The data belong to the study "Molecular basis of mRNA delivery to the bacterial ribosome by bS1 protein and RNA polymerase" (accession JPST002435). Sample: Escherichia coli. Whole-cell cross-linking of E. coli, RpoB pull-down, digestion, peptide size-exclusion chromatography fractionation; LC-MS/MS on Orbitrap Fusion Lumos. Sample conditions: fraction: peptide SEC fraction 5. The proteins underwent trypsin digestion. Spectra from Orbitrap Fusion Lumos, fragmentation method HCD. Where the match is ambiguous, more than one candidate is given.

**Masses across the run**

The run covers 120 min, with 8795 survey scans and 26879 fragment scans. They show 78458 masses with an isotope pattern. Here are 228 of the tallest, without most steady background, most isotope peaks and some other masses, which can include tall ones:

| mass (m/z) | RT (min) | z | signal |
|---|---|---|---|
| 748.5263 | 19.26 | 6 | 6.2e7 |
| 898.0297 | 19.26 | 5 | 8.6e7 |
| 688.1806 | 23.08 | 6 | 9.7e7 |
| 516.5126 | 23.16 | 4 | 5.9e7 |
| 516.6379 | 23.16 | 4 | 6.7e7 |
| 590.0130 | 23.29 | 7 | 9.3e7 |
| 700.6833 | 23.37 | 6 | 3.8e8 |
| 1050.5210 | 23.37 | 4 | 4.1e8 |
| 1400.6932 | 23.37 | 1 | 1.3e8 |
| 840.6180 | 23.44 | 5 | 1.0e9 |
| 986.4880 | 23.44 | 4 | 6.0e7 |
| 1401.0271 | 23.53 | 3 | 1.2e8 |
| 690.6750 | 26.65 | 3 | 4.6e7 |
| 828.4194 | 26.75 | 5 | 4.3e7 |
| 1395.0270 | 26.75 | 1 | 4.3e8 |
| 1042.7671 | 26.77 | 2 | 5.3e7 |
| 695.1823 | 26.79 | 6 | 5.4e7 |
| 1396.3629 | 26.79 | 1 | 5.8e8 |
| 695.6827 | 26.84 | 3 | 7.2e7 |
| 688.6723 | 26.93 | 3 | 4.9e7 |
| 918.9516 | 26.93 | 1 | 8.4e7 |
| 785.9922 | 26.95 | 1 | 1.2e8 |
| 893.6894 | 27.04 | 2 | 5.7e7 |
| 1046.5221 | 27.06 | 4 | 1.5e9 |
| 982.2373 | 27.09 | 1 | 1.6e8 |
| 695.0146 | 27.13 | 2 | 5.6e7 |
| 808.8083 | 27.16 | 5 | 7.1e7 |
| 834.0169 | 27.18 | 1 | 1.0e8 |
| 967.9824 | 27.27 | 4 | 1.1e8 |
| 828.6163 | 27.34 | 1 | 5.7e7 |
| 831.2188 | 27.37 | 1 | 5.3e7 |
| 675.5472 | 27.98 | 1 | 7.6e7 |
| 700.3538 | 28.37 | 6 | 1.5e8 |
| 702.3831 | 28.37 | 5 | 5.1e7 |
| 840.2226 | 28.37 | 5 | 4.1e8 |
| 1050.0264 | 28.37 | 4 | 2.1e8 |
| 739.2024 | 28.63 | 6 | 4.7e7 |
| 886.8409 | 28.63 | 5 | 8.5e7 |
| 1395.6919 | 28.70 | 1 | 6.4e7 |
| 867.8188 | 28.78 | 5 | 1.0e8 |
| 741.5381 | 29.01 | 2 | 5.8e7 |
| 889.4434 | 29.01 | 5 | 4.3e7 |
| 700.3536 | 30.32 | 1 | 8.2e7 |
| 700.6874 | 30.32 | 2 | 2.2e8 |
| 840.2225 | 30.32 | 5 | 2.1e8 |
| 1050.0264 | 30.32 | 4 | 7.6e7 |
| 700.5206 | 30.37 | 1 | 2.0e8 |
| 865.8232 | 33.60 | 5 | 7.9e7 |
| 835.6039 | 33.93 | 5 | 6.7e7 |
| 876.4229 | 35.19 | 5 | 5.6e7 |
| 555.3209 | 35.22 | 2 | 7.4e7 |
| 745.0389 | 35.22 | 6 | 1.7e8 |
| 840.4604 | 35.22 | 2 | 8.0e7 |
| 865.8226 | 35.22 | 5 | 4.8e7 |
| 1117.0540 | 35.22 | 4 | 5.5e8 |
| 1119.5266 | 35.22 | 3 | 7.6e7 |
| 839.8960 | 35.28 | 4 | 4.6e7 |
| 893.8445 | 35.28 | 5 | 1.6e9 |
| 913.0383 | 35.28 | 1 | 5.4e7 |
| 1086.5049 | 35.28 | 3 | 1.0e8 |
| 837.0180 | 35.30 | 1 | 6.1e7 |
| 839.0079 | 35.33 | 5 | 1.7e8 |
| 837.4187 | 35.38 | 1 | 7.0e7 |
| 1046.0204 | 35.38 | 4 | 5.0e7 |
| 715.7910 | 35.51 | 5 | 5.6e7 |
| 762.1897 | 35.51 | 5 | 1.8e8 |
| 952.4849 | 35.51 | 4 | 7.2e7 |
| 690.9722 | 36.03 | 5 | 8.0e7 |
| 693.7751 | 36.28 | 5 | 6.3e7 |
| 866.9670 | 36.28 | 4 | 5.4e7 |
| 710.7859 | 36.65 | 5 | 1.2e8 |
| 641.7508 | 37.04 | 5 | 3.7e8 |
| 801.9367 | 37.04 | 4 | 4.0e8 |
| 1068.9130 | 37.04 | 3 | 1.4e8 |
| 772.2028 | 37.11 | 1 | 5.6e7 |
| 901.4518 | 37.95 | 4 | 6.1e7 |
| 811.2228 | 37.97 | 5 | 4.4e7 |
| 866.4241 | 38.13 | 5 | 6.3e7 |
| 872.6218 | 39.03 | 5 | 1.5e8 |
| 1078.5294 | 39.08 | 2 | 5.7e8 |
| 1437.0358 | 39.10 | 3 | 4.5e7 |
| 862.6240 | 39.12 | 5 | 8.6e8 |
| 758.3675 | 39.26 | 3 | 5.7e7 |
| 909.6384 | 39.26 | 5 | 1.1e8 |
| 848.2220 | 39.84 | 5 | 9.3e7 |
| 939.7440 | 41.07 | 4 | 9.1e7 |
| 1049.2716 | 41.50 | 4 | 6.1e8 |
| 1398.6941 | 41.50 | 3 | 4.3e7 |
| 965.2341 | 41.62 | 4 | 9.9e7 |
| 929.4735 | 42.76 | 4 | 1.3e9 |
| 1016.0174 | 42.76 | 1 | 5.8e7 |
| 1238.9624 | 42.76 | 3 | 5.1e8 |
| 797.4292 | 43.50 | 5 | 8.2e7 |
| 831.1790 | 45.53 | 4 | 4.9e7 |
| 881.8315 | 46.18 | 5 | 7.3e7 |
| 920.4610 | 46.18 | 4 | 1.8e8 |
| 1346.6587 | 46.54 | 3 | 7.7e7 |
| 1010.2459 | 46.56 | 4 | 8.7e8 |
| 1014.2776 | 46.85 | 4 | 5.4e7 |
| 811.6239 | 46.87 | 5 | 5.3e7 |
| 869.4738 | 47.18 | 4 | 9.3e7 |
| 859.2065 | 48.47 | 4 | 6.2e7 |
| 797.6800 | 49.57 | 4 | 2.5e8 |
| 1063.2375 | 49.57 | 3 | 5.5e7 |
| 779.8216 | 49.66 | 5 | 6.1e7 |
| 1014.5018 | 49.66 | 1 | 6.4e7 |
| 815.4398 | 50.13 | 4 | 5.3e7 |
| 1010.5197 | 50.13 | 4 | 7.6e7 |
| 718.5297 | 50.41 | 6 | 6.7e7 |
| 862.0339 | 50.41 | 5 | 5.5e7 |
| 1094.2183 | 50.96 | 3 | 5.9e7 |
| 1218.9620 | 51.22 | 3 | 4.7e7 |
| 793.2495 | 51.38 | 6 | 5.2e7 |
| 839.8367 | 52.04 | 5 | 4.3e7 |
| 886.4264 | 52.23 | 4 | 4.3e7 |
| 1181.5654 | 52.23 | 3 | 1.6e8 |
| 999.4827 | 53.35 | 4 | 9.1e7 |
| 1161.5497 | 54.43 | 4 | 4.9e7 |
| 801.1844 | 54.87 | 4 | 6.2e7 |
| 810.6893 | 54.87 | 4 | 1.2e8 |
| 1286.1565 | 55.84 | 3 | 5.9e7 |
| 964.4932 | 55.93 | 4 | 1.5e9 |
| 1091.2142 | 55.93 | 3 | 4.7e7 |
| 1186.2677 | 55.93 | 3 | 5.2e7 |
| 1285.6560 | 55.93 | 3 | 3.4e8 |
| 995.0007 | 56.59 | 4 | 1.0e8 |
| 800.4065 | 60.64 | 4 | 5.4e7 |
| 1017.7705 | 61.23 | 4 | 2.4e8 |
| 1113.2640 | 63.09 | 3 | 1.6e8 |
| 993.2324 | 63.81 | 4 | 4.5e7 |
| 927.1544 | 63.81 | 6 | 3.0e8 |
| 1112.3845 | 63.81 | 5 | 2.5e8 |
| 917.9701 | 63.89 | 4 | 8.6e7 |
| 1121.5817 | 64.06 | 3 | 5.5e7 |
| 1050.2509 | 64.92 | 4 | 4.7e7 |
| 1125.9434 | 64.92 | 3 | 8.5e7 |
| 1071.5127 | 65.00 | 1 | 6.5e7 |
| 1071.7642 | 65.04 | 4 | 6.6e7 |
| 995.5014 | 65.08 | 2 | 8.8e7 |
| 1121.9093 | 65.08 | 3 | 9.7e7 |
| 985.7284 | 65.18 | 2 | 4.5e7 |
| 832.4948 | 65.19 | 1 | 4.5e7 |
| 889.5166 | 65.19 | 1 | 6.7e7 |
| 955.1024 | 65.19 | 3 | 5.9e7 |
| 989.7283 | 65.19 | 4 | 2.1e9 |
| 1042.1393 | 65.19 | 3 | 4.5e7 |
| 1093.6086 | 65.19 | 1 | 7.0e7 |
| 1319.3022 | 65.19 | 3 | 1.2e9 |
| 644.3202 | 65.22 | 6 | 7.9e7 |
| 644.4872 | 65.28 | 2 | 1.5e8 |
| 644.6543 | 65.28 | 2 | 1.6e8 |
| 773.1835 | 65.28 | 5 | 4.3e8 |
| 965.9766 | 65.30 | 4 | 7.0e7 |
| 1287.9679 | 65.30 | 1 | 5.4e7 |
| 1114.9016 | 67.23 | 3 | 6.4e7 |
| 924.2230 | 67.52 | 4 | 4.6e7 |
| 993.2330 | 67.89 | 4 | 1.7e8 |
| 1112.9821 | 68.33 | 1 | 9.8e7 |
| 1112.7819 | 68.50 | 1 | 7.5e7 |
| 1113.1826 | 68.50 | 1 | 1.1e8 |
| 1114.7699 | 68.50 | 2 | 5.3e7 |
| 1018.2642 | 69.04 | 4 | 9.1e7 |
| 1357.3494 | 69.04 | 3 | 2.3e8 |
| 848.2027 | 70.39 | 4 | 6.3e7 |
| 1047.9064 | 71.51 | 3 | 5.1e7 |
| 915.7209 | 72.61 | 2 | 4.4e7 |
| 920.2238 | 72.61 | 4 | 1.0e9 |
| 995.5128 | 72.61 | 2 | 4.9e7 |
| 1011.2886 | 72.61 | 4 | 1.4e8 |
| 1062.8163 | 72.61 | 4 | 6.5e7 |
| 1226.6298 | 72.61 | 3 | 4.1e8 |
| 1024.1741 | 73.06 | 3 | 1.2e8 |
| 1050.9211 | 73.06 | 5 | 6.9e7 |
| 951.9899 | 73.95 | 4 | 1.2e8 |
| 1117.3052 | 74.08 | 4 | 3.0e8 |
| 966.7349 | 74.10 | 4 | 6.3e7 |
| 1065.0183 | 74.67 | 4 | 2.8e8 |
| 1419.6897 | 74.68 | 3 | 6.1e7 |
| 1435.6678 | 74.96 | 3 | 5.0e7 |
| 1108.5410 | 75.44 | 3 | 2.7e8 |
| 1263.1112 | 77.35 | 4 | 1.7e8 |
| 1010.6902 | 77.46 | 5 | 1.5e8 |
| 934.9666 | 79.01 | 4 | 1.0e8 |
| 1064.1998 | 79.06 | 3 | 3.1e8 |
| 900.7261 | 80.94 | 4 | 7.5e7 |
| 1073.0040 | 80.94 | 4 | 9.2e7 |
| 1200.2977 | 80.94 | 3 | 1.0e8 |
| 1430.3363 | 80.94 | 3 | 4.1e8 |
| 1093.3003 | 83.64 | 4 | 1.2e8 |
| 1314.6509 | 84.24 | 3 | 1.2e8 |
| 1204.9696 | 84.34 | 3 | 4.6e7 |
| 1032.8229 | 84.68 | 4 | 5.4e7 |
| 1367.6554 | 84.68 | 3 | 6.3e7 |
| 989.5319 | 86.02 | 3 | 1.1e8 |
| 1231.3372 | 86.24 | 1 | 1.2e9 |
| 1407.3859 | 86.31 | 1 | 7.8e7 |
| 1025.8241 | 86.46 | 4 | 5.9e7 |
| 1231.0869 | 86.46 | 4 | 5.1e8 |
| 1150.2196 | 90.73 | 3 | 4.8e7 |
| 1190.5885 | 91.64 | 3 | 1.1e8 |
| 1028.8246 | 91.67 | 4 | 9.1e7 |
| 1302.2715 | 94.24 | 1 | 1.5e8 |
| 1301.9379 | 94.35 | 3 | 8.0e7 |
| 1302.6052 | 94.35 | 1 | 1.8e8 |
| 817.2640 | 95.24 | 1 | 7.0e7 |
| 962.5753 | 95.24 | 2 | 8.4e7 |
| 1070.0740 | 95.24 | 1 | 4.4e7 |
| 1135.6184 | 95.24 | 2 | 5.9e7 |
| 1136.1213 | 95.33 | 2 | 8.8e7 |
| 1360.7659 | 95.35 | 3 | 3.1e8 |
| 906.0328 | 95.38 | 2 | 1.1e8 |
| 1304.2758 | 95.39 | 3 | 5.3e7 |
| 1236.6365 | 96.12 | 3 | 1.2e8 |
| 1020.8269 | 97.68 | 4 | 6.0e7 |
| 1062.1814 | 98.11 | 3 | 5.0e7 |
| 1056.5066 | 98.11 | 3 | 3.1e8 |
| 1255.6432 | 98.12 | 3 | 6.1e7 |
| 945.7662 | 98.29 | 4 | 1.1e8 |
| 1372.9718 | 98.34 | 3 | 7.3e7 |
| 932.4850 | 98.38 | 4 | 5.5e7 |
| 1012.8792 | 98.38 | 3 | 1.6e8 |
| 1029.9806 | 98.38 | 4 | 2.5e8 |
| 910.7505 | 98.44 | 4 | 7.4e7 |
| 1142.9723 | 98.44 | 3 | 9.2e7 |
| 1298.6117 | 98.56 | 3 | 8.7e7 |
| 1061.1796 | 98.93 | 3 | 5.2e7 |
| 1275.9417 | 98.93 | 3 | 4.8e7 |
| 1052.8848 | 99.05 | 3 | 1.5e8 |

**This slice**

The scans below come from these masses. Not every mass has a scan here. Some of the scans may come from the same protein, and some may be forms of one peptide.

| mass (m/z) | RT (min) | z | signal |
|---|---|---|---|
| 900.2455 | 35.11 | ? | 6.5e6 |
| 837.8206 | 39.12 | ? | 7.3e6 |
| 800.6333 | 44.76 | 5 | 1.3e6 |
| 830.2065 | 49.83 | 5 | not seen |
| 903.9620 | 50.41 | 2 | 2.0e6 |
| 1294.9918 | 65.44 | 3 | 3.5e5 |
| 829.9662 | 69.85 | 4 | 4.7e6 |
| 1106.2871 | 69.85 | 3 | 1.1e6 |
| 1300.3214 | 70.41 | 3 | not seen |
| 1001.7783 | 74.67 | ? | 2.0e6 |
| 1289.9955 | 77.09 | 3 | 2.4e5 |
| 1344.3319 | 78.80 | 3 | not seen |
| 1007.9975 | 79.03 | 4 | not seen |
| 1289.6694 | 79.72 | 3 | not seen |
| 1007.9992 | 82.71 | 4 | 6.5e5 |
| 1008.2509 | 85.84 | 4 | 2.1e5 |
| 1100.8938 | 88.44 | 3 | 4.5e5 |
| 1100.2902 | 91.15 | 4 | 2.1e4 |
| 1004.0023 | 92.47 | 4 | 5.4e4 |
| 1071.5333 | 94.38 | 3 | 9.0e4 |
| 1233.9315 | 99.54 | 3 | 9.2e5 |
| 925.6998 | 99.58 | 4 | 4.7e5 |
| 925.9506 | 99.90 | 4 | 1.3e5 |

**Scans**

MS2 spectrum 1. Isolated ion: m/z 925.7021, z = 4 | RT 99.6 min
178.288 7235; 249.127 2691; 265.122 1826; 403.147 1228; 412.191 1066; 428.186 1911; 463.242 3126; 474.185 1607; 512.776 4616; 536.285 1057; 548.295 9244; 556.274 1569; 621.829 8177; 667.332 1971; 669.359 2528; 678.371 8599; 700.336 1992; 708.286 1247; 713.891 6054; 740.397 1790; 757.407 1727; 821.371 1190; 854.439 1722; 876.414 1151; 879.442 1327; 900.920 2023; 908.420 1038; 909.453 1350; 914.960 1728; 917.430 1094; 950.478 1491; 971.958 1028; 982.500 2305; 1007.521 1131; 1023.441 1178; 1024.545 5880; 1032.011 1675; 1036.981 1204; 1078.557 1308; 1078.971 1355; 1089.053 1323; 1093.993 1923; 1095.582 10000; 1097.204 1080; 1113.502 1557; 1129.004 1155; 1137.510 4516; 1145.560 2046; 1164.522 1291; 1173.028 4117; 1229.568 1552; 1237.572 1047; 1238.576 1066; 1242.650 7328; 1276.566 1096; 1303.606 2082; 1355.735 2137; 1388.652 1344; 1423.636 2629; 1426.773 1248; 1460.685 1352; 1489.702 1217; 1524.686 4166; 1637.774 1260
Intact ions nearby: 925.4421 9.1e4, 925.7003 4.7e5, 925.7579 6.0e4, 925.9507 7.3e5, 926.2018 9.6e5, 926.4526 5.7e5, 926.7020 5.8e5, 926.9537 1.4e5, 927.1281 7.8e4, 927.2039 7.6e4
Candidates, best first:
#1 LGGAQEIANAVAFLASDEAAYITGETLHVNGGMYM(+15.99)V, likely
#2 LGGAQEIANAVAFLASDEAAYITGETLHVNGGM(+15.99)YMV, long shot
Protein: 3-oxoacyl-[acyl-carrier-protein] reductase FabG (fabG, P0AEK2)
Ions assigned (best match):
265.122  y2
428.186  y3
1023.441  y9
1237.572  y11
1423.636  y13
1524.686  y14
1637.774  y15
900.920  y16++
971.958  y18++
1093.993  y20++
1137.510  y21++
1173.028  y22++
1229.568  y23++
556.274  b6
669.359  b7
740.397  b8
854.439  b9
1024.545  b11
1095.582  b12
1242.650  b13
1355.735  b14
1426.773  b15
1460.685  y14-CH4SO
1129.004  y21-NH3++
1164.522  y22-NH3++
1007.521  b11-NH3
1078.557  b12-NH3
403.147  internal ASDE
1238.576  y11 M+1

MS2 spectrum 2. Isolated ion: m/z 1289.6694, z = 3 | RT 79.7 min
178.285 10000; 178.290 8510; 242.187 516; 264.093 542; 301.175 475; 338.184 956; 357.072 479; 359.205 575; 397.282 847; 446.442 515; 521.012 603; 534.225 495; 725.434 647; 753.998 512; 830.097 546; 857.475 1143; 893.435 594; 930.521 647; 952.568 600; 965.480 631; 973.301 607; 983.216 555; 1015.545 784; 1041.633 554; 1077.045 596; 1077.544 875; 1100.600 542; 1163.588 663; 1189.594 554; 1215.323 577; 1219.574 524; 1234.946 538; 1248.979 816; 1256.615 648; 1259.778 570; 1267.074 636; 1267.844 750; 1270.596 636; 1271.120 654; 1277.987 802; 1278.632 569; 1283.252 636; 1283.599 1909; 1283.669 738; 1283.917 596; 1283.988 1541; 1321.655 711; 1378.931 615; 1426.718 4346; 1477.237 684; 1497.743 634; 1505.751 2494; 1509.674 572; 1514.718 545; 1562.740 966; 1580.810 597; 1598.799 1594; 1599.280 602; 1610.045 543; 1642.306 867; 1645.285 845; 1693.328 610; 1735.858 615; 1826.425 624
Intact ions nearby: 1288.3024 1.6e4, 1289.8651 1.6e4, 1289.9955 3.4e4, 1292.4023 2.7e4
Candidates, best first:
#1 LAIVSTSNAGTPLTTDATPLLTVDVWEHAYYIDYR, very likely
Protein: Superoxide dismutase [Fe] (sodB, P0AGD5)
Ions assigned:
338.184  y2
1514.718  y11
1077.045  y17++
1271.120  y21++
1321.655  y22++
1426.718  y24++
1477.237  y25++
1505.751  y26++
1735.858  y31++
397.282  b4
857.475  b9
1015.545  b11
1283.669  precursor-H2O+++
1283.988  precursor-NH3+++
1077.544  y17++ M+1

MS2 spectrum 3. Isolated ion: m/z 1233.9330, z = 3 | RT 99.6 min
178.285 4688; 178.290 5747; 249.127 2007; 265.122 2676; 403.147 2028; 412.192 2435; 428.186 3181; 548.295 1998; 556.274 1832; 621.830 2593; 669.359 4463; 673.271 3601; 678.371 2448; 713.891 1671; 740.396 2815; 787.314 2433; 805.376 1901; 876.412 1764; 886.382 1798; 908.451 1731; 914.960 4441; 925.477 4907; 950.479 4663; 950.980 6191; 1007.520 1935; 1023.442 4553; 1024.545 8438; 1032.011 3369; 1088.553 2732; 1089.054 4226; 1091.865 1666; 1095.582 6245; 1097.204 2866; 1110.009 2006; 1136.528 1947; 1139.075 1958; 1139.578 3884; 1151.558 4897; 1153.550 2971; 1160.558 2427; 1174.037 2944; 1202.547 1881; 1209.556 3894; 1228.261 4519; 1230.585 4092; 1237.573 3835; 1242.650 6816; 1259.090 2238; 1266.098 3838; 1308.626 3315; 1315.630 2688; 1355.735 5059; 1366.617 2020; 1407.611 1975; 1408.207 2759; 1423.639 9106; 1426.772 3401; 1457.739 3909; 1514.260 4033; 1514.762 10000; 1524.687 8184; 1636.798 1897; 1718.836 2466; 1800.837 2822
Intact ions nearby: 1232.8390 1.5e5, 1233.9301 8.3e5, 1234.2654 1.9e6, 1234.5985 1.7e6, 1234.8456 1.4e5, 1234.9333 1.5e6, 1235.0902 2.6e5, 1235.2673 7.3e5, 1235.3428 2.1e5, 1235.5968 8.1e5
Candidates, best first:
#1 LGGAQEIANAVAFLASDEAAYITGETLHVNGGMYM(+15.99)V, likely
#2 LGGAQEIANAVAFLASDEAAYITGETLHVNGGM(+15.99)YMV, long shot
Protein: 3-oxoacyl-[acyl-carrier-protein] reductase FabG (fabG, P0AEK2)
Ions assigned (best match):
265.122  y2
428.186  y3
673.271  y6
787.314  y7
886.382  y8
1023.442  y9
1136.528  y10
1237.573  y11
1366.617  y12
1423.639  y13
1524.687  y14
1800.837  y16
556.274  b6
669.359  b7
740.396  b8
925.477  b10
1024.545  b11
1095.582  b12
1242.650  b13
1355.735  b14
1426.772  b15
1514.260  b30++
1636.798  b33++
908.451  b10-NH3
1007.520  b11-NH3
1228.261  precursor-NH3+++
403.147  internal ASDE
1514.762  b30++ M+1

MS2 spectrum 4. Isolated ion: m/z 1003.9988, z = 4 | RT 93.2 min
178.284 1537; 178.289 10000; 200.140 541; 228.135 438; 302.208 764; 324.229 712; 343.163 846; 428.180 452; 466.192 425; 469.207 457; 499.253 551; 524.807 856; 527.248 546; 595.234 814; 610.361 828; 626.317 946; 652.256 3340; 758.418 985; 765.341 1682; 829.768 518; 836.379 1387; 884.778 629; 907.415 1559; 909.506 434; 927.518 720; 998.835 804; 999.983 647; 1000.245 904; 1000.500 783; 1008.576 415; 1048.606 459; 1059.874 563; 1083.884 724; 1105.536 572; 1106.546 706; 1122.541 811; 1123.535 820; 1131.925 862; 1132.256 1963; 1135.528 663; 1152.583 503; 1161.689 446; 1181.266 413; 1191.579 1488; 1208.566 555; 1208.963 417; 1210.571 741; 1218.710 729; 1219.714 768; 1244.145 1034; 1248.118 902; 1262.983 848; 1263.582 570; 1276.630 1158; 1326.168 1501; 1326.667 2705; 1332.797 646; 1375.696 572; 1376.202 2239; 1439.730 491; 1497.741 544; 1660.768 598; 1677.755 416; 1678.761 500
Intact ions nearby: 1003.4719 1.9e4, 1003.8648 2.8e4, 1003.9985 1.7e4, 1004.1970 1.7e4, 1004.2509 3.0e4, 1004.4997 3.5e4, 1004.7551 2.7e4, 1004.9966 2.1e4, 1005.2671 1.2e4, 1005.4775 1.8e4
Candidates, best first:
#1 ELEAAMRDDTILVSIMHVNNEIGVVQDIAAIGEMC(+57.02)R, very likely
Protein: Cysteine desulfurase IscS (iscS, P0A6B9)
Ions assigned:
466.192  y3
595.234  y4
652.256  y5
765.341  y6
836.379  y7
907.415  y8
1135.528  y10
1263.582  y11
1191.579  b21++
1248.118  b22++
1276.630  b23++
1326.168  b24++
1375.696  b25++
1439.730  b26++
1059.874  b29+++
343.163  internal VQD
1326.667  b24++ M+1

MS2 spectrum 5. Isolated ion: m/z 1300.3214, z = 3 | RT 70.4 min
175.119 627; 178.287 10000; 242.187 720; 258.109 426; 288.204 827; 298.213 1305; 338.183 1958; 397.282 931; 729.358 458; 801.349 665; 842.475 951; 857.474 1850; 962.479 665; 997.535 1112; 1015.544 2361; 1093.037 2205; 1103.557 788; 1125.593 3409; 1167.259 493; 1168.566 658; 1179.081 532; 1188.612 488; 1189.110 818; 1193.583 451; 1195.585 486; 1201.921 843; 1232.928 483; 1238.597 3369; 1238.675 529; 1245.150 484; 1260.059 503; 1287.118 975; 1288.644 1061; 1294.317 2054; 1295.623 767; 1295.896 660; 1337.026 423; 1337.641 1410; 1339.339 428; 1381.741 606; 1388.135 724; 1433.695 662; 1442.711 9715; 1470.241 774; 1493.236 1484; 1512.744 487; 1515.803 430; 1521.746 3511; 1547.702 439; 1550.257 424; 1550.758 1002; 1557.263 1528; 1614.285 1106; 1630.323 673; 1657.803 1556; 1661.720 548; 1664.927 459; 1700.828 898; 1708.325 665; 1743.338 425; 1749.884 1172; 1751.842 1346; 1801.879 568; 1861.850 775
Relative to scan 2, this peptide measures about 31.96 Da heavier. Shared peaks include scan 2's b4, b9, b11 and y2. Shifted by that mass, divided by the ion's charge: that scan's y17++ to 1093.037, y21++ to 1287.118, y22++ to 1337.641, y24++ to 1442.711, y25++ to 1493.236.
Candidates, best first:
#1 LAIVSTSNAGTPLTTDATPLLTVDVW(+31.99)EHAYYIDYR, likely
Protein: Superoxide dismutase [Fe] (sodB, P0AGD5), if the peptide is right
Ions assigned:
175.119  y1
338.183  y2
729.358  y5
1661.720  y12
1861.850  y14
1093.037  y17++
1179.081  y19++
1287.118  y21++
1337.641  y22++
1442.711  y24++
1493.236  y25++
1521.746  y26++
1557.263  y27++
1614.285  y28++
1657.803  y29++
1708.325  y30++
1751.842  y31++
298.213  b3
397.282  b4
857.474  b9
1015.544  b11
1433.695  y24-H2O++
1512.744  y26-H2O++
1743.338  y31-NH3++
997.535  b11-H2O
1294.317  precursor-H2O+++

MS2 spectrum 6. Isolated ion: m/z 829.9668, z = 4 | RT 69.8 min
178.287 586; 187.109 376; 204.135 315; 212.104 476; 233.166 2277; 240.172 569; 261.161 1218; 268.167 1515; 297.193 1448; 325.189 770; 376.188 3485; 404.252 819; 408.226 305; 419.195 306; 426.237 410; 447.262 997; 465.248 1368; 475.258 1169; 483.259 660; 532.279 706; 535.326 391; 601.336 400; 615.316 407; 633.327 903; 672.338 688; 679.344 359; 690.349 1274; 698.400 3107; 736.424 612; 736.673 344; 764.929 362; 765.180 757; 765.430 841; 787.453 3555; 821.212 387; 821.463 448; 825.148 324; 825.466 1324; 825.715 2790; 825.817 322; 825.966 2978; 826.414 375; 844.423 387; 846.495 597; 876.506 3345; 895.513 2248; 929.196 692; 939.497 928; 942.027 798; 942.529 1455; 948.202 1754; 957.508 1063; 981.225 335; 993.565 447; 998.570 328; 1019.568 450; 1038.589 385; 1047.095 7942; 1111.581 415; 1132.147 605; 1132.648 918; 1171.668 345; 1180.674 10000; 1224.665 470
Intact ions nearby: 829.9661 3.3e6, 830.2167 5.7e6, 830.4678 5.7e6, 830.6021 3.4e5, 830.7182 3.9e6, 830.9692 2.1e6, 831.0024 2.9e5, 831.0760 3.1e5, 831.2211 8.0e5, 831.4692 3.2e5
Candidates, best first:
#1 FIDVGTGPGLPGIPLSIVRPEAHFTLLDSLGK, near certain
Protein: Ribosomal RNA small subunit methyltransferase G (rsmG, P0A6U7)
Ions assigned:
204.135  y2
404.252  y4
846.495  y8
993.565  y9
601.336  y11++
942.027  y17++
998.570  y18++
1047.095  y19++
698.400  y19+++
1132.147  y21++
1180.674  y22++
787.453  y22+++
825.148  y23+++
876.506  y25+++
895.513  y26+++
929.196  y27+++
948.202  y28+++
981.225  y29+++
1019.568  y30+++
764.929  y30++++
261.161  b2
376.188  b3
475.258  b4
532.279  b5
633.327  b6
690.349  b7
844.423  b9
957.508  b10
1111.581  b12
1224.665  b13
187.109  y2-NH3
1171.668  y22-H2O++
615.316  b6-H2O
672.338  b7-H2O
826.414  b9-H2O
939.497  b10-H2O
233.166  a2
447.262  a4
825.466  precursor-H2O++++
825.715  precursor-NH3++++
212.104  internal GPG
268.167  internal PGL
325.189  internal GPGL
535.326  internal PGLPGI
765.180  y30++++ M+1
765.430  y30++++ M+2
825.966  precursor-NH3++++ M+1
942.529  y17++ M+1
1132.648  y21++ M+1

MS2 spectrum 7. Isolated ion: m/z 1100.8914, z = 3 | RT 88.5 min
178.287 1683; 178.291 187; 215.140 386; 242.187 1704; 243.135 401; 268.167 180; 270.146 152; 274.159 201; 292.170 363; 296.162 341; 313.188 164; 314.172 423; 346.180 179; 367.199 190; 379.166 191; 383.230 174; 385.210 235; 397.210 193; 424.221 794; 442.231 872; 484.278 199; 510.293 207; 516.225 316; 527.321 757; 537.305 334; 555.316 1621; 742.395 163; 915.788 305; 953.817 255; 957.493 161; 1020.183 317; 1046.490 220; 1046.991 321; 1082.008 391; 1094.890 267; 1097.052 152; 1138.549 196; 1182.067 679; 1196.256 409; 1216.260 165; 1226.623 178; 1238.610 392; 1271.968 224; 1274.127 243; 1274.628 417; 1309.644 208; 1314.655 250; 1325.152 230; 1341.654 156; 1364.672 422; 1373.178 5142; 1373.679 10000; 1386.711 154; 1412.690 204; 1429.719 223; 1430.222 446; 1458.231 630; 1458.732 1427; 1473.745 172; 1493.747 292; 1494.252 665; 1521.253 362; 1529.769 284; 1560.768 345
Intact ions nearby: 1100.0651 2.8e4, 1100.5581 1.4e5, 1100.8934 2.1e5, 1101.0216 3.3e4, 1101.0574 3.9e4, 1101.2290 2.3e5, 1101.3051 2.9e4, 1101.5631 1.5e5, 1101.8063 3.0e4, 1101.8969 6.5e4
Candidates, best first:
#1 ELAAGLPTAISLASTDQTFADDLQQLLH(+15.99)C(+57.02)GK, long shot
Protein: Glycerol-3-phosphate dehydrogenase [NAD(P)+] (gpsA, P0A6S9), if the peptide is right
Ions assigned:
1560.768  y13
1046.991  y18++
1274.628  y23++
1325.152  y24++
1373.679  y25++
1430.222  y26++
1458.732  y27++
1494.252  y28++
1529.769  y29++
1020.183  y29+++
243.135  b2
314.172  b3
385.210  b4
442.231  b5
555.316  b6
1364.672  y25-H2O++
1521.253  y29-NH3++
296.162  b3-H2O
367.199  b4-H2O
424.221  b5-H2O
537.305  b6-H2O
215.140  a2
527.321  a6
1094.890  precursor-H2O+++
268.167  internal GLP
270.146  internal PTA
313.188  internal LAAG
383.230  internal LPTA

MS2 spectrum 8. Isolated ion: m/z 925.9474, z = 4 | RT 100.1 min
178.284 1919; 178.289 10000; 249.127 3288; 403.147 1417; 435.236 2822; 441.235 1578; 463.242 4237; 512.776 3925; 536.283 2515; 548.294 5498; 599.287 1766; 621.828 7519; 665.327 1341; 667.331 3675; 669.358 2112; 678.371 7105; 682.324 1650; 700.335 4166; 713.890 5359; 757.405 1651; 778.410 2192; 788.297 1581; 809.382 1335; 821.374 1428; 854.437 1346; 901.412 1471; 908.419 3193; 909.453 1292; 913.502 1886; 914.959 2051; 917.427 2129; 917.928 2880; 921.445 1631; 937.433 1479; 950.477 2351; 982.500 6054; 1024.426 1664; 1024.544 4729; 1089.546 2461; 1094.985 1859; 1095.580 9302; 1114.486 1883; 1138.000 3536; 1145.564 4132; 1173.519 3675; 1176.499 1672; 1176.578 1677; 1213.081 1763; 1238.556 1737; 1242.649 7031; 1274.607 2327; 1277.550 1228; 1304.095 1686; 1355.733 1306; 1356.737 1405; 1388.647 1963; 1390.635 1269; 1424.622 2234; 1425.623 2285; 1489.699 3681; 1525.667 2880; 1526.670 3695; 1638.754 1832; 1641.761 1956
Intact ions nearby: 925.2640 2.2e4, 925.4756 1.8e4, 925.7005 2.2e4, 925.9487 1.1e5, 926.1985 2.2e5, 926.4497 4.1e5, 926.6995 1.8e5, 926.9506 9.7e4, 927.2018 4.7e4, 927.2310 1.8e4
Candidates, best first:
#1 LGGAQEIANAVAFLASDEAAYITGETLHVN(+0.98)GGM(+15.99)YMV, likely
#2 LGGAQEIANAVAFLASDEAAYITGETLHVN(+0.98)GGMYM(+15.99)V, long shot
Protein: 3-oxoacyl-[acyl-carrier-protein] reductase FabG (fabG, P0AEK2)
Ions assigned (best match):
249.127  y2
788.297  y7
1024.426  y9
1238.556  y11
1424.622  y13
1525.667  y14
1638.754  y15
901.412  y16++
1138.000  y21++
1173.519  y22++
1388.647  y26++
669.358  b7
854.437  b9
1024.544  b11
1095.580  b12
1242.649  b13
1355.733  b14
921.445  precursor-H2O++++
403.147  internal ASDE
1356.737  b14 M+1
1425.623  y13 M+1
1526.670  y14 M+1

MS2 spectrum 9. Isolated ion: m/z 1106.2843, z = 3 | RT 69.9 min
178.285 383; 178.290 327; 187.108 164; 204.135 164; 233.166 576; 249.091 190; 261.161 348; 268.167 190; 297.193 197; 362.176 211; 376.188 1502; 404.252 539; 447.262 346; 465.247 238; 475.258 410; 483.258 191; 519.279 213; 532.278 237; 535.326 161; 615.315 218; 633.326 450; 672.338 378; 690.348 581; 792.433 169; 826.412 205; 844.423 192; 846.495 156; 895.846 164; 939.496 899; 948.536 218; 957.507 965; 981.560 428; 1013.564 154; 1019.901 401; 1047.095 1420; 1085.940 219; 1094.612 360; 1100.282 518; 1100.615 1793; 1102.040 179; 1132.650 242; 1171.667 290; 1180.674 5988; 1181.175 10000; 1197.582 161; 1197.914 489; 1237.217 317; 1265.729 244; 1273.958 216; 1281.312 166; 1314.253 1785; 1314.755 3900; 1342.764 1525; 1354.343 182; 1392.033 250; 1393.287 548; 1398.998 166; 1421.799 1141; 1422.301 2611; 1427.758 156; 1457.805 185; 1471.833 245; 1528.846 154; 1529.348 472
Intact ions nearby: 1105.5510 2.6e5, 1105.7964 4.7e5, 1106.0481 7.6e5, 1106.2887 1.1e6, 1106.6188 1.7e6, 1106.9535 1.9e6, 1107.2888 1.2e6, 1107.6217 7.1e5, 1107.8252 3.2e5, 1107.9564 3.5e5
Same neutral mass as scan 6, at another charge and at about the same time. Recurring here: that scan's b7, b9, b10, y2, y4, y8, y19++ and y22++.
Candidates, best first:
#1 FIDVGTGPGLPGIPLSIVRPEAHFTLLDSLGK, near certain
Protein: Ribosomal RNA small subunit methyltransferase G (rsmG, P0A6U7)
Ions assigned:
204.135  y2
404.252  y4
519.279  y5
846.495  y8
1427.758  y13
792.433  y14++
1047.095  y19++
1180.674  y22++
1237.217  y23++
1265.729  y24++
1314.253  y25++
1342.764  y26++
1393.287  y27++
1421.799  y28++
1528.846  y30++
261.161  b2
376.188  b3
475.258  b4
532.278  b5
633.326  b6
690.348  b7
844.423  b9
957.507  b10
187.108  y2-NH3
1171.667  y22-H2O++
615.315  b6-H2O
672.338  b7-H2O
826.412  b9-H2O
939.496  b10-H2O
233.166  a2
447.262  a4
1100.282  precursor-H2O+++
1100.615  precursor-NH3+++
268.167  internal PGL
535.326  internal PGLPGI
1181.175  y22++ M+1
1314.755  y25++ M+1
1422.301  y28++ M+1
1529.348  y30++ M+1

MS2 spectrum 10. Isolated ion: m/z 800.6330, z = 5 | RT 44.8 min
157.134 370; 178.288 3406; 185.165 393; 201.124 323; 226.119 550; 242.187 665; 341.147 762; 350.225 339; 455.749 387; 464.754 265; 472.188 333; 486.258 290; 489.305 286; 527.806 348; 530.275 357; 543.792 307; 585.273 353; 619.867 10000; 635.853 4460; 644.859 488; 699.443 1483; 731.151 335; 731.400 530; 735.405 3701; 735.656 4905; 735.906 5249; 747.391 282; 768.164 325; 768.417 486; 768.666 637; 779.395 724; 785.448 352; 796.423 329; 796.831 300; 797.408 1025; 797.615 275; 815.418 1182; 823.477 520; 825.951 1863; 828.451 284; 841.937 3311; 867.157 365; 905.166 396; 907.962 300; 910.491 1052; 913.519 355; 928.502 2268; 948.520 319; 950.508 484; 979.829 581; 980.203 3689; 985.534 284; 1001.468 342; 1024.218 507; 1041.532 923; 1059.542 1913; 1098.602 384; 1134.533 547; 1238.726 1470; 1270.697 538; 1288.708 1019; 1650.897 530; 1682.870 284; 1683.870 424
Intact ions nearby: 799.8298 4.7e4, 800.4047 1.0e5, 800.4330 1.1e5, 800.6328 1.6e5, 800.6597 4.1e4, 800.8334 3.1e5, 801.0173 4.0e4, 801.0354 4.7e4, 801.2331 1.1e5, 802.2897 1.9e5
Candidates, best first: unassigned

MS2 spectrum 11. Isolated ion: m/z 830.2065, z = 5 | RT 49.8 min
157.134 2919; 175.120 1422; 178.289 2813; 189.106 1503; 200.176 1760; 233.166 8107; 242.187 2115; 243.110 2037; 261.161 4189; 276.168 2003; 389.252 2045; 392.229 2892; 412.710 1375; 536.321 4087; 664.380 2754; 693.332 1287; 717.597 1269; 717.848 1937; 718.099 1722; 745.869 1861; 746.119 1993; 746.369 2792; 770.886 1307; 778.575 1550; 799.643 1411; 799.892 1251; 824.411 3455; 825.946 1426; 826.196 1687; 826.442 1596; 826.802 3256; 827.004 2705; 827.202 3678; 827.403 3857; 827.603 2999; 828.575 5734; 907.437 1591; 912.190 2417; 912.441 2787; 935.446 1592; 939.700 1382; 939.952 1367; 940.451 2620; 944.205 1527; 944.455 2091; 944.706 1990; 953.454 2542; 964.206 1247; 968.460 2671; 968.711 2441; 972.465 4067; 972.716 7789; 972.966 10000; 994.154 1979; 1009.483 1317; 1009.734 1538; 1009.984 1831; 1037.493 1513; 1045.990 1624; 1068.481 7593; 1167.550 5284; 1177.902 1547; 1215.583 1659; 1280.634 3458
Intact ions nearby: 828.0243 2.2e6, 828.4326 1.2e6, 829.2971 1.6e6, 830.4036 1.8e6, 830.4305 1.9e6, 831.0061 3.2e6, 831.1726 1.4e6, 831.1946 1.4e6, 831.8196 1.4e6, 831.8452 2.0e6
Candidates, best first:
#1 LFNQNSSLFDEIRAEHEQQAIHC(+57.02)VLVDEC(+57.02)QFLTR, very likely
Protein: Thymidine kinase (tdk, P0A3L9)
Ions assigned:
175.120  y1
276.168  y2
389.252  y3
536.321  y4
664.380  y5
824.411  y6
412.710  y6++
953.454  y7
1068.481  y8
1167.550  y9
1280.634  y10
1215.583  y30+++
261.161  b2
994.154  b25+++
935.446  y7-H2O
233.166  a2
826.802  precursor-NH3^5
827.004  precursor-NH3^5 M+1
827.202  precursor-NH3^5 M+2
827.403  precursor-NH3^5 M+3

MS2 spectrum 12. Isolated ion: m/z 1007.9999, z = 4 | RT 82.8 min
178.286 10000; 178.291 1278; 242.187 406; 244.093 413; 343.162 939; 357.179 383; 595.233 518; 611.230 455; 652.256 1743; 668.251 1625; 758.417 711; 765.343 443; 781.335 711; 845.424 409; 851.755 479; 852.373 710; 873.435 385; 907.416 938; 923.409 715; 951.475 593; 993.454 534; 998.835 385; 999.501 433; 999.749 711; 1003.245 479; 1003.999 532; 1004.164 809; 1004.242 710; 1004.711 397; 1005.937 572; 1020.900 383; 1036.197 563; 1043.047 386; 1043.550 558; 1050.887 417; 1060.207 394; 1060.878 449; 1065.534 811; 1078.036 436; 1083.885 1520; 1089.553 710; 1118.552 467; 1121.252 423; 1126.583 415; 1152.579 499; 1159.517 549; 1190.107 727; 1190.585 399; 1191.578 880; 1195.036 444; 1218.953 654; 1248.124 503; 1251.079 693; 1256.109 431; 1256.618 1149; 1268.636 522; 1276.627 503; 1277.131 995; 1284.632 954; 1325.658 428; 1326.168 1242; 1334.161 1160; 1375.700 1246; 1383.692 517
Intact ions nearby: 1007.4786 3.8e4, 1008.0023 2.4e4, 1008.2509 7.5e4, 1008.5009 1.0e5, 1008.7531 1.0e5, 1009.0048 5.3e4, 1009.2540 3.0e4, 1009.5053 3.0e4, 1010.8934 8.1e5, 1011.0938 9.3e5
Compared with scan 4, this peptide measures about 16.00 Da heavier. Recurring here: that scan's b21++, b22++, b23++, b24++ and b25++. Moved by the same mass: that scan's y4 to 611.230, y5 to 668.251, y6 to 781.335, y7 to 852.373, y8 to 923.409.
Candidates, best first:
#1 ELEAAMRDDTILVSIMHVNNEIGVVQDIAAIGEM(+15.99)C(+57.02)R, very likely
Protein: Cysteine desulfurase IscS (iscS, P0A6B9)
Ions assigned:
611.230  y4
668.251  y5
781.335  y6
852.373  y7
923.409  y8
1191.578  b21++
1248.124  b22++
1276.627  b23++
1326.168  b24++
1375.700  b25++
1036.197  b28+++
1121.252  b31+++
1383.692  y25-H2O++
1003.999  b18-H2O++
1118.552  b20-NH3++
343.162  internal VQD
357.179  internal NEI
1277.131  b23++ M+1

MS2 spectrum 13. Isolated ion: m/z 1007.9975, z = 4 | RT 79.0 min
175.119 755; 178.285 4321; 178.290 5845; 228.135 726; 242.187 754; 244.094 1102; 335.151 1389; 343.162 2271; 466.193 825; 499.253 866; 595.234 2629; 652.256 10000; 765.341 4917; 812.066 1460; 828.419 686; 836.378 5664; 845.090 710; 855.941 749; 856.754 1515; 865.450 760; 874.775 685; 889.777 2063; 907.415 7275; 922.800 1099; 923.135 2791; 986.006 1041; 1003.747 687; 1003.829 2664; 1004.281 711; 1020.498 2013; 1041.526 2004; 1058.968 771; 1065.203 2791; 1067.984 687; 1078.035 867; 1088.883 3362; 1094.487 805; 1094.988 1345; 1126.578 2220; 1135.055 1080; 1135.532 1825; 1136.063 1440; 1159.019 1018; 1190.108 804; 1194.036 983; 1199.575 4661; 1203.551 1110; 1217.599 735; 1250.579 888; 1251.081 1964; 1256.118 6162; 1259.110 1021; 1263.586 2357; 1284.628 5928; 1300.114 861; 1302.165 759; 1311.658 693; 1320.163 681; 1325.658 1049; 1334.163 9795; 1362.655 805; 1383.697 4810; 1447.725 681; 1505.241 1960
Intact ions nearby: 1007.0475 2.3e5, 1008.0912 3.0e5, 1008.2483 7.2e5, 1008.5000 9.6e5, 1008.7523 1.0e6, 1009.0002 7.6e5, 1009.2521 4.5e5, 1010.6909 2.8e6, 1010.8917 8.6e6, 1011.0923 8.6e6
Candidates, best first:
#1 ELEAAM(+15.99)RDDTILVSIMHVNNEIGVVQDIAAIGEMC(+57.02)R, toss-up
#2 ELEAAMRDDTILVSIM(+15.99)HVNNEIGVVQDIAAIGEMC(+57.02)R, toss-up
Protein: Cysteine desulfurase IscS (iscS, P0A6B9)
Ions assigned (best match):
175.119  y1
335.151  y2
466.193  y3
595.234  y4
652.256  y5
765.341  y6
836.378  y7
907.415  y8
1020.498  y9
1135.532  y10
1263.586  y11
1362.655  y12
1078.035  b19++
1135.055  b20++
1199.575  b21++
1256.118  b22++
1284.628  b23++
856.754  b23+++
1334.163  b24++
889.777  b24+++
1383.697  b25++
922.800  b25+++
1447.725  b26++
1505.241  b27++
1003.829  b27+++
1041.526  b28+++
1065.203  b29+++
1088.883  b30+++
1126.578  b31+++
828.419  b15-H2O++
1325.658  b24-NH3++
1003.747  precursor-NH3++++
228.135  internal VQ
244.094  internal NE
343.162  internal VQD
923.135  b25+++ M+1

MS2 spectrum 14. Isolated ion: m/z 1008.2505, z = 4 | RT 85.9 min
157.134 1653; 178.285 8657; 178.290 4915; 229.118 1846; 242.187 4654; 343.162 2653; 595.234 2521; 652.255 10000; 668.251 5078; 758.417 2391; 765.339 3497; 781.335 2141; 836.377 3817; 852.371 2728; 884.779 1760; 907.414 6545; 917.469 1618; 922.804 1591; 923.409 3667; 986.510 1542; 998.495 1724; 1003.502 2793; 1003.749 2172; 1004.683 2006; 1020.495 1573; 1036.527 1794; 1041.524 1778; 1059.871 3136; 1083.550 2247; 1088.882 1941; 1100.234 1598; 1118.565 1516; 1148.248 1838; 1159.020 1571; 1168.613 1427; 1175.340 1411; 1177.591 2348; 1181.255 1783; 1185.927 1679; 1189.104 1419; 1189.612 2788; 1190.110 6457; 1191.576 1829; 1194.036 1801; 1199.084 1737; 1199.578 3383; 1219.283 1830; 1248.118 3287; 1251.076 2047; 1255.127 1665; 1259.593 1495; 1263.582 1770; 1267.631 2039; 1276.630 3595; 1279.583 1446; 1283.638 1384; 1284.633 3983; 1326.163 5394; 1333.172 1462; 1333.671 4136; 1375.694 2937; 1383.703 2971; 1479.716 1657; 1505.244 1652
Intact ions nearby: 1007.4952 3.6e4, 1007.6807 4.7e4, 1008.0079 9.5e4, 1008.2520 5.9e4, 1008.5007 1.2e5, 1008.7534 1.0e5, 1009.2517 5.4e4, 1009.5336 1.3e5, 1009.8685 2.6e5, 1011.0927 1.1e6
Candidates, best first:
#1 ELEAAM(+15.99)RDDTILVSIMHVNNEIGVVQDIAAIGEMC(+57.02)R isolated at M+1, toss-up
#2 ELEAAMRDDTILVSIM(+15.99)HVNNEIGVVQDIAAIGEMC(+57.02)R isolated at M+1, toss-up
Protein: Cysteine desulfurase IscS (iscS, P0A6B9)
Ions assigned (best match):
595.234  y4
652.255  y5
765.339  y6
836.377  y7
907.414  y8
1020.495  y9
1263.582  y11
1199.578  b21++
1284.633  b23++
1383.703  b25++
922.804  b25+++
1505.244  b27++
1041.524  b28+++
1088.882  b30+++
1375.694  y25-H2O++
1003.502  precursor-H2O++++
1003.749  precursor-NH3++++
343.162  internal VQD

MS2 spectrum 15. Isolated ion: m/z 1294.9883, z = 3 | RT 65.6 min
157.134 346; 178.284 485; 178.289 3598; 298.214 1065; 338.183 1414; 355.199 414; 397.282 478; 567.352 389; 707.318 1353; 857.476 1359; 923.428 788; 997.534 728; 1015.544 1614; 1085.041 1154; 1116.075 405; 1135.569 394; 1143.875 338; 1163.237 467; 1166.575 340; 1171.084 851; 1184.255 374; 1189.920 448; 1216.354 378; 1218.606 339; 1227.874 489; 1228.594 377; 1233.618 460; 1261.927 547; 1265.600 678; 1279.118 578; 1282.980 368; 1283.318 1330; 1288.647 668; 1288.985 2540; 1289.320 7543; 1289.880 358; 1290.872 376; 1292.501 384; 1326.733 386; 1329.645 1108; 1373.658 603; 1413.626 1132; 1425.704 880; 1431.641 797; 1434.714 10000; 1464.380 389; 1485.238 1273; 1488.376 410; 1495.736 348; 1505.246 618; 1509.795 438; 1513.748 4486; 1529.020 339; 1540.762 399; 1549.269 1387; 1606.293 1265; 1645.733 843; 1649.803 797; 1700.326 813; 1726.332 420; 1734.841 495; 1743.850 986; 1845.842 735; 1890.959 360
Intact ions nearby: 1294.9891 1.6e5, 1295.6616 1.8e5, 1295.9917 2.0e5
Compared with scan 2, the neutral mass is about 15.96 Da heavier. Shared peaks include scan 2's b4, b9, b11 and y2. Moved by the same mass, divided by the ion's charge: that scan's y17++ to 1085.041, y21++ to 1279.118, y22++ to 1329.645, y24++ to 1434.714, y25++ to 1485.238.
Candidates, best first:
#1 LAIVSTSNAGTPLTTDATPLLTVDVW(+15.99)EHAYYIDYR, toss-up
#2 LAIVSTSNAGTPLTTDATPLLTVDVWEH(+15.99)AYYIDYR, long shot
Protein: Superoxide dismutase [Fe] (sodB, P0AGD5), if the peptide is right
Ions assigned (best match):
338.183  y2
1431.641  y10
1645.733  y12
1845.842  y14
923.428  y14++
1085.041  y17++
1135.569  y18++
1171.084  y19++
1228.594  y20++
1279.118  y21++
1329.645  y22++
1434.714  y24++
1485.238  y25++
1513.748  y26++
1549.269  y27++
1606.293  y28++
1649.803  y29++
1700.326  y30++
1743.850  y31++
1233.618  y33+++
298.214  b3
397.282  b4
857.476  b9
1015.544  b11
1326.733  b14
1413.626  y10-H2O
707.318  y10-H2O++
1425.704  y24-H2O++
1505.246  y26-NH3++
1540.762  y27-NH3++
1734.841  y31-H2O++
567.352  b6-H2O
997.534  b11-H2O
157.134  a2
1288.985  precursor-H2O+++
1289.320  precursor-NH3+++

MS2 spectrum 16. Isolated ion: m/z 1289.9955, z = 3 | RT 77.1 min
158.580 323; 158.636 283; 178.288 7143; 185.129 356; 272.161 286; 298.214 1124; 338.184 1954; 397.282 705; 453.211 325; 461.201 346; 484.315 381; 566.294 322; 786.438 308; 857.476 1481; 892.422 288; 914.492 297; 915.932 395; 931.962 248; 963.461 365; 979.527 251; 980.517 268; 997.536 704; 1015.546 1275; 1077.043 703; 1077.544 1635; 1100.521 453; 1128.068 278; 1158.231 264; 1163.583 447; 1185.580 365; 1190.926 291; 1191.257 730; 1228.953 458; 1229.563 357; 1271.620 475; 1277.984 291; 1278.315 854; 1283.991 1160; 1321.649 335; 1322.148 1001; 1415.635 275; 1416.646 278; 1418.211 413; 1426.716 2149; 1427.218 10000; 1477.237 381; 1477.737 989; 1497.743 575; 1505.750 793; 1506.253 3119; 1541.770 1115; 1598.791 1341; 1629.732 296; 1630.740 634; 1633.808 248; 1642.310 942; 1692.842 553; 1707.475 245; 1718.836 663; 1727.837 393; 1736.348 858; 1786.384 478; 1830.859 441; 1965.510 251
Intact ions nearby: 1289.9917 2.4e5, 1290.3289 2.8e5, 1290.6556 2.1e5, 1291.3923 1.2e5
Candidates, best first: no confident match

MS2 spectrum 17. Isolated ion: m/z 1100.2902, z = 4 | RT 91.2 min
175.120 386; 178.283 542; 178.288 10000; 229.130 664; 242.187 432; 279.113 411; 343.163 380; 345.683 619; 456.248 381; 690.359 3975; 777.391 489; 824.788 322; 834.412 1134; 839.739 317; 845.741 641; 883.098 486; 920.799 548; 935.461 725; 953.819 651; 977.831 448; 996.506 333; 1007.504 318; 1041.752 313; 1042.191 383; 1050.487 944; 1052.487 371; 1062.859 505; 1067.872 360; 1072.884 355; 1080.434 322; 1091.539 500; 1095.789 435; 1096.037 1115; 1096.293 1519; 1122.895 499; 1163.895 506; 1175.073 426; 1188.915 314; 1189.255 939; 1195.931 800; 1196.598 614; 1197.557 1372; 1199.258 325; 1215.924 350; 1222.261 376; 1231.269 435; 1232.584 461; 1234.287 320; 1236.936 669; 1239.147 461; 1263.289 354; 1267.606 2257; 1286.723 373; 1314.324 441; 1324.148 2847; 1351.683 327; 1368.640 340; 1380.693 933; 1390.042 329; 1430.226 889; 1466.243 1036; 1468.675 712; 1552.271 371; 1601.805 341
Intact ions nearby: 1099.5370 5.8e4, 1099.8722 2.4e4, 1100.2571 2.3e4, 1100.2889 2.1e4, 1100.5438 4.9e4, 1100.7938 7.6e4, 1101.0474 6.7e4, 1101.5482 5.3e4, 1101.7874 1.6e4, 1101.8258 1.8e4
Candidates, best first:
#1 EAEHQAFLDWLLETAQTHQVDAIIVAGDVFDTGSPPSYAR, very likely
Protein: Nuclease SbcCD subunit D (sbcD, P0AG77)
Ions assigned:
175.120  y1
690.359  y6
345.683  y6++
777.391  y7
834.412  y8
935.461  y9
1050.487  y10
1197.557  y11
1468.675  y14
1195.931  y33+++
1267.606  b22++
1324.148  b23++
883.098  b23+++
1380.693  b24++
920.799  b24+++
1430.226  b25++
953.819  b25+++
996.506  b27+++
1067.872  b29+++
1188.915  b32+++
1236.936  b34+++
229.130  y2-NH3
1052.487  b18-NH3++
1095.789  precursor-H2O++++
1096.037  precursor-NH3++++
343.163  internal QVD
1096.293  precursor-NH3++++ M+1
1189.255  b32+++ M+1

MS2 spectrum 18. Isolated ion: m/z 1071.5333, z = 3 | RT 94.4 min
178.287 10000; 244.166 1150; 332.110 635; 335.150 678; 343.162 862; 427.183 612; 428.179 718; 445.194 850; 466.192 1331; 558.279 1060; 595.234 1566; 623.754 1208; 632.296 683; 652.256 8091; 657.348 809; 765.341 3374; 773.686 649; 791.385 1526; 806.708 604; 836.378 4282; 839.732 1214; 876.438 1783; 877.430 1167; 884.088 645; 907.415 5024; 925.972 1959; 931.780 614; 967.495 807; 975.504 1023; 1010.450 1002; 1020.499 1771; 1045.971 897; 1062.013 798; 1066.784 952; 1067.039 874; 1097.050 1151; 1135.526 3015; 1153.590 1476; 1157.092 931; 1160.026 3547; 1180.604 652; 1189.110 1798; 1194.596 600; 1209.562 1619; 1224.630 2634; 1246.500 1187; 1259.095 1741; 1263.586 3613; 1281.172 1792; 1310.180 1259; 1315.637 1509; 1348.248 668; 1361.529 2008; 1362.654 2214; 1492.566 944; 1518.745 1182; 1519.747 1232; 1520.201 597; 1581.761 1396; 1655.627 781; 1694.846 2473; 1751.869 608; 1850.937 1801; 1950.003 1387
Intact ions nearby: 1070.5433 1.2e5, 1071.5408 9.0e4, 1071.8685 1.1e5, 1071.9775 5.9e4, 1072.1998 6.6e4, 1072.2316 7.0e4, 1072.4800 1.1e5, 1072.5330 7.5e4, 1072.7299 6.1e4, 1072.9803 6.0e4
Against scan 4, this peptide measures about 800.39 Da lighter. Recurring here: scan 4's y3, y4, y5, y6, y7, y8, y10 and y11. Moved by the same mass, divided by the ion's charge: that scan's b21++ to 791.385 (b14++ here), b23++ to 876.438 (b16++ here), b24++ to 925.972 (b17++ here), b25++ to 975.504 (b18++ here).
Candidates, best first:
#1 DDTILVSIMHVNNEIGVVQDIAAIGEMC(+57.02)R, near certain
Protein: Cysteine desulfurase IscS (iscS, P0A6B9)
Ions assigned:
335.150  y2
466.192  y3
595.234  y4
652.256  y5
765.341  y6
836.378  y7
907.415  y8
1020.499  y9
1135.526  y10
1263.586  y11
632.296  y11++
1362.654  y12
1518.745  y14
332.110  b3
445.194  b4
558.279  b5
657.348  b6
1224.630  b11
1581.761  b14
791.385  b14++
1694.846  b15
1751.869  b16
876.438  b16++
1850.937  b17
925.972  b17++
1950.003  b18
975.504  b18++
1097.050  b20++
1153.590  b21++
1189.110  b22++
1281.172  b24++
1519.747  b28++
427.183  b4-H2O
1180.604  b22-NH3++
343.162  internal VQD

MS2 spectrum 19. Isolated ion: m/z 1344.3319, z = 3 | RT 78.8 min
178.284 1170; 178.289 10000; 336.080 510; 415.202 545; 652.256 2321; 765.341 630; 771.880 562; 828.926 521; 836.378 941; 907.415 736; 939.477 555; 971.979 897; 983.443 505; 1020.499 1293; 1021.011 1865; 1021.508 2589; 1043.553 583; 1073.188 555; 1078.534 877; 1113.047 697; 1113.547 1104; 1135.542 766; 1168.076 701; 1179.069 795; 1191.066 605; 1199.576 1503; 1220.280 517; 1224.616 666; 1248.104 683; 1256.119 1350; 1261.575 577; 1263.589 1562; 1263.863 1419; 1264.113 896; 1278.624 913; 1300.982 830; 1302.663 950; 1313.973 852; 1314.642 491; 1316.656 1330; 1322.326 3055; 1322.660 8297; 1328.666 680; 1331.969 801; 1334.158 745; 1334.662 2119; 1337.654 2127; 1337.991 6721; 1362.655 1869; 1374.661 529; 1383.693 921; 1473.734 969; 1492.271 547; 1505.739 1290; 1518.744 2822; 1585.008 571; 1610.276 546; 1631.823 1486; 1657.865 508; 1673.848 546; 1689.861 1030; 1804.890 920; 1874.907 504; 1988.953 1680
Candidates, best first:
#1 ELEAAM(+15.99)RDDTILVSIMHVNNEIGVVQDIAAIGEMC(+57.02)R isolated at M+2, very likely
Protein: Cysteine desulfurase IscS (iscS, P0A6B9)
Ions assigned:
652.256  y5
765.341  y6
836.378  y7
907.415  y8
1020.499  y9
1263.589  y11
1362.655  y12
1518.744  y14
1631.823  y15
1874.907  y17
1988.953  y18
1113.047  y20++
1278.624  y23++
1261.575  b11
1374.661  b12
1473.734  b13
1673.848  b15
1804.890  b16
1021.011  b18++
1199.576  b21++
1256.119  b22++
1334.158  b24++
1383.693  b25++
983.443  b9-CH4SO
771.880  b14-H2O++
1191.066  b21-NH3++
1322.326  precursor-CH4SO+++
1337.654  precursor-H2O+++
1337.991  precursor-NH3+++
1021.508  b18++ M+1
1113.547  y20++ M+1
1322.660  precursor-CH4SO+++ M+1
1334.662  b24++ M+1

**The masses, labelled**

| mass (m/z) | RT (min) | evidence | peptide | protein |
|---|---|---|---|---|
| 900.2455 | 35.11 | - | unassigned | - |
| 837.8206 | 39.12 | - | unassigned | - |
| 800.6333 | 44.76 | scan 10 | unassigned | - |
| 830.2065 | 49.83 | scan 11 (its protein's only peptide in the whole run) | LFNQNSSLFDEIRAEHEQQAIHC(+57.02)VLVDEC(+57.02)QFLTR | tdk (rests on one peptide) |
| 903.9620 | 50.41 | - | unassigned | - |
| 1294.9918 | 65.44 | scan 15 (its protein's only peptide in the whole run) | LAIVSTSNAGTPLTTDATPLLTVDVW(+15.99)EHAYYIDYR (uncertain) | sodB, if the peptide is right (rests on one peptide) |
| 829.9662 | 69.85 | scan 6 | FIDVGTGPGLPGIPLSIVRPEAHFTLLDSLGK | rsmG |
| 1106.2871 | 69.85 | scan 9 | FIDVGTGPGLPGIPLSIVRPEAHFTLLDSLGK | rsmG |
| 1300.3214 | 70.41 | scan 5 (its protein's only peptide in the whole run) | LAIVSTSNAGTPLTTDATPLLTVDVW(+31.99)EHAYYIDYR (uncertain) | sodB, if the peptide is right (rests on one peptide) |
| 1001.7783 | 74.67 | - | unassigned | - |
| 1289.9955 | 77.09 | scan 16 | unassigned | - |
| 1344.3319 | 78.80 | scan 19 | ELEAAM(+15.99)RDDTILVSIMHVNNEIGVVQDIAAIGEMC(+57.02)R isolated at M+2 | iscS |
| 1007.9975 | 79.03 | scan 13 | ELEAAM(+15.99)RDDTILVSIMHVNNEIGVVQDIAAIGEMC(+57.02)R (site uncertain) | iscS |
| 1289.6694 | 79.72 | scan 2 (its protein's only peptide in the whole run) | LAIVSTSNAGTPLTTDATPLLTVDVWEHAYYIDYR | sodB (rests on one peptide) |
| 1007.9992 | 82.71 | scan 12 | ELEAAMRDDTILVSIMHVNNEIGVVQDIAAIGEM(+15.99)C(+57.02)R | iscS |
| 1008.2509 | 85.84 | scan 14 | ELEAAM(+15.99)RDDTILVSIMHVNNEIGVVQDIAAIGEMC(+57.02)R isolated at M+1 (site uncertain) | iscS |
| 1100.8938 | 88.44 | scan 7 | ELAAGLPTAISLASTDQTFADDLQQLLH(+15.99)C(+57.02)GK (only a guess) | gpsA, if the peptide is right |
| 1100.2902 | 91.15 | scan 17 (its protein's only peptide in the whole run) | EAEHQAFLDWLLETAQTHQVDAIIVAGDVFDTGSPPSYAR | sbcD (rests on one peptide) |
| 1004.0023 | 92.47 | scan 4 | ELEAAMRDDTILVSIMHVNNEIGVVQDIAAIGEMC(+57.02)R | iscS |
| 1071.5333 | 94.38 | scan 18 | DDTILVSIMHVNNEIGVVQDIAAIGEMC(+57.02)R | iscS |
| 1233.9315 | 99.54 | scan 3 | LGGAQEIANAVAFLASDEAAYITGETLHVNGGMYM(+15.99)V (site uncertain) | fabG |
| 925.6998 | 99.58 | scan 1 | LGGAQEIANAVAFLASDEAAYITGETLHVNGGMYM(+15.99)V (site uncertain) | fabG |
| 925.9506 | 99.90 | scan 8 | LGGAQEIANAVAFLASDEAAYITGETLHVN(+0.98)GGM(+15.99)YMV (site uncertain) | fabG |

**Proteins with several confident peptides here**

- Scans 4, 12, 13, 14, 18 and 19: 2 peptides of Cysteine desulfurase IscS (iscS, P0A6B9). These scans cover residues 136-171 of its 404 residues.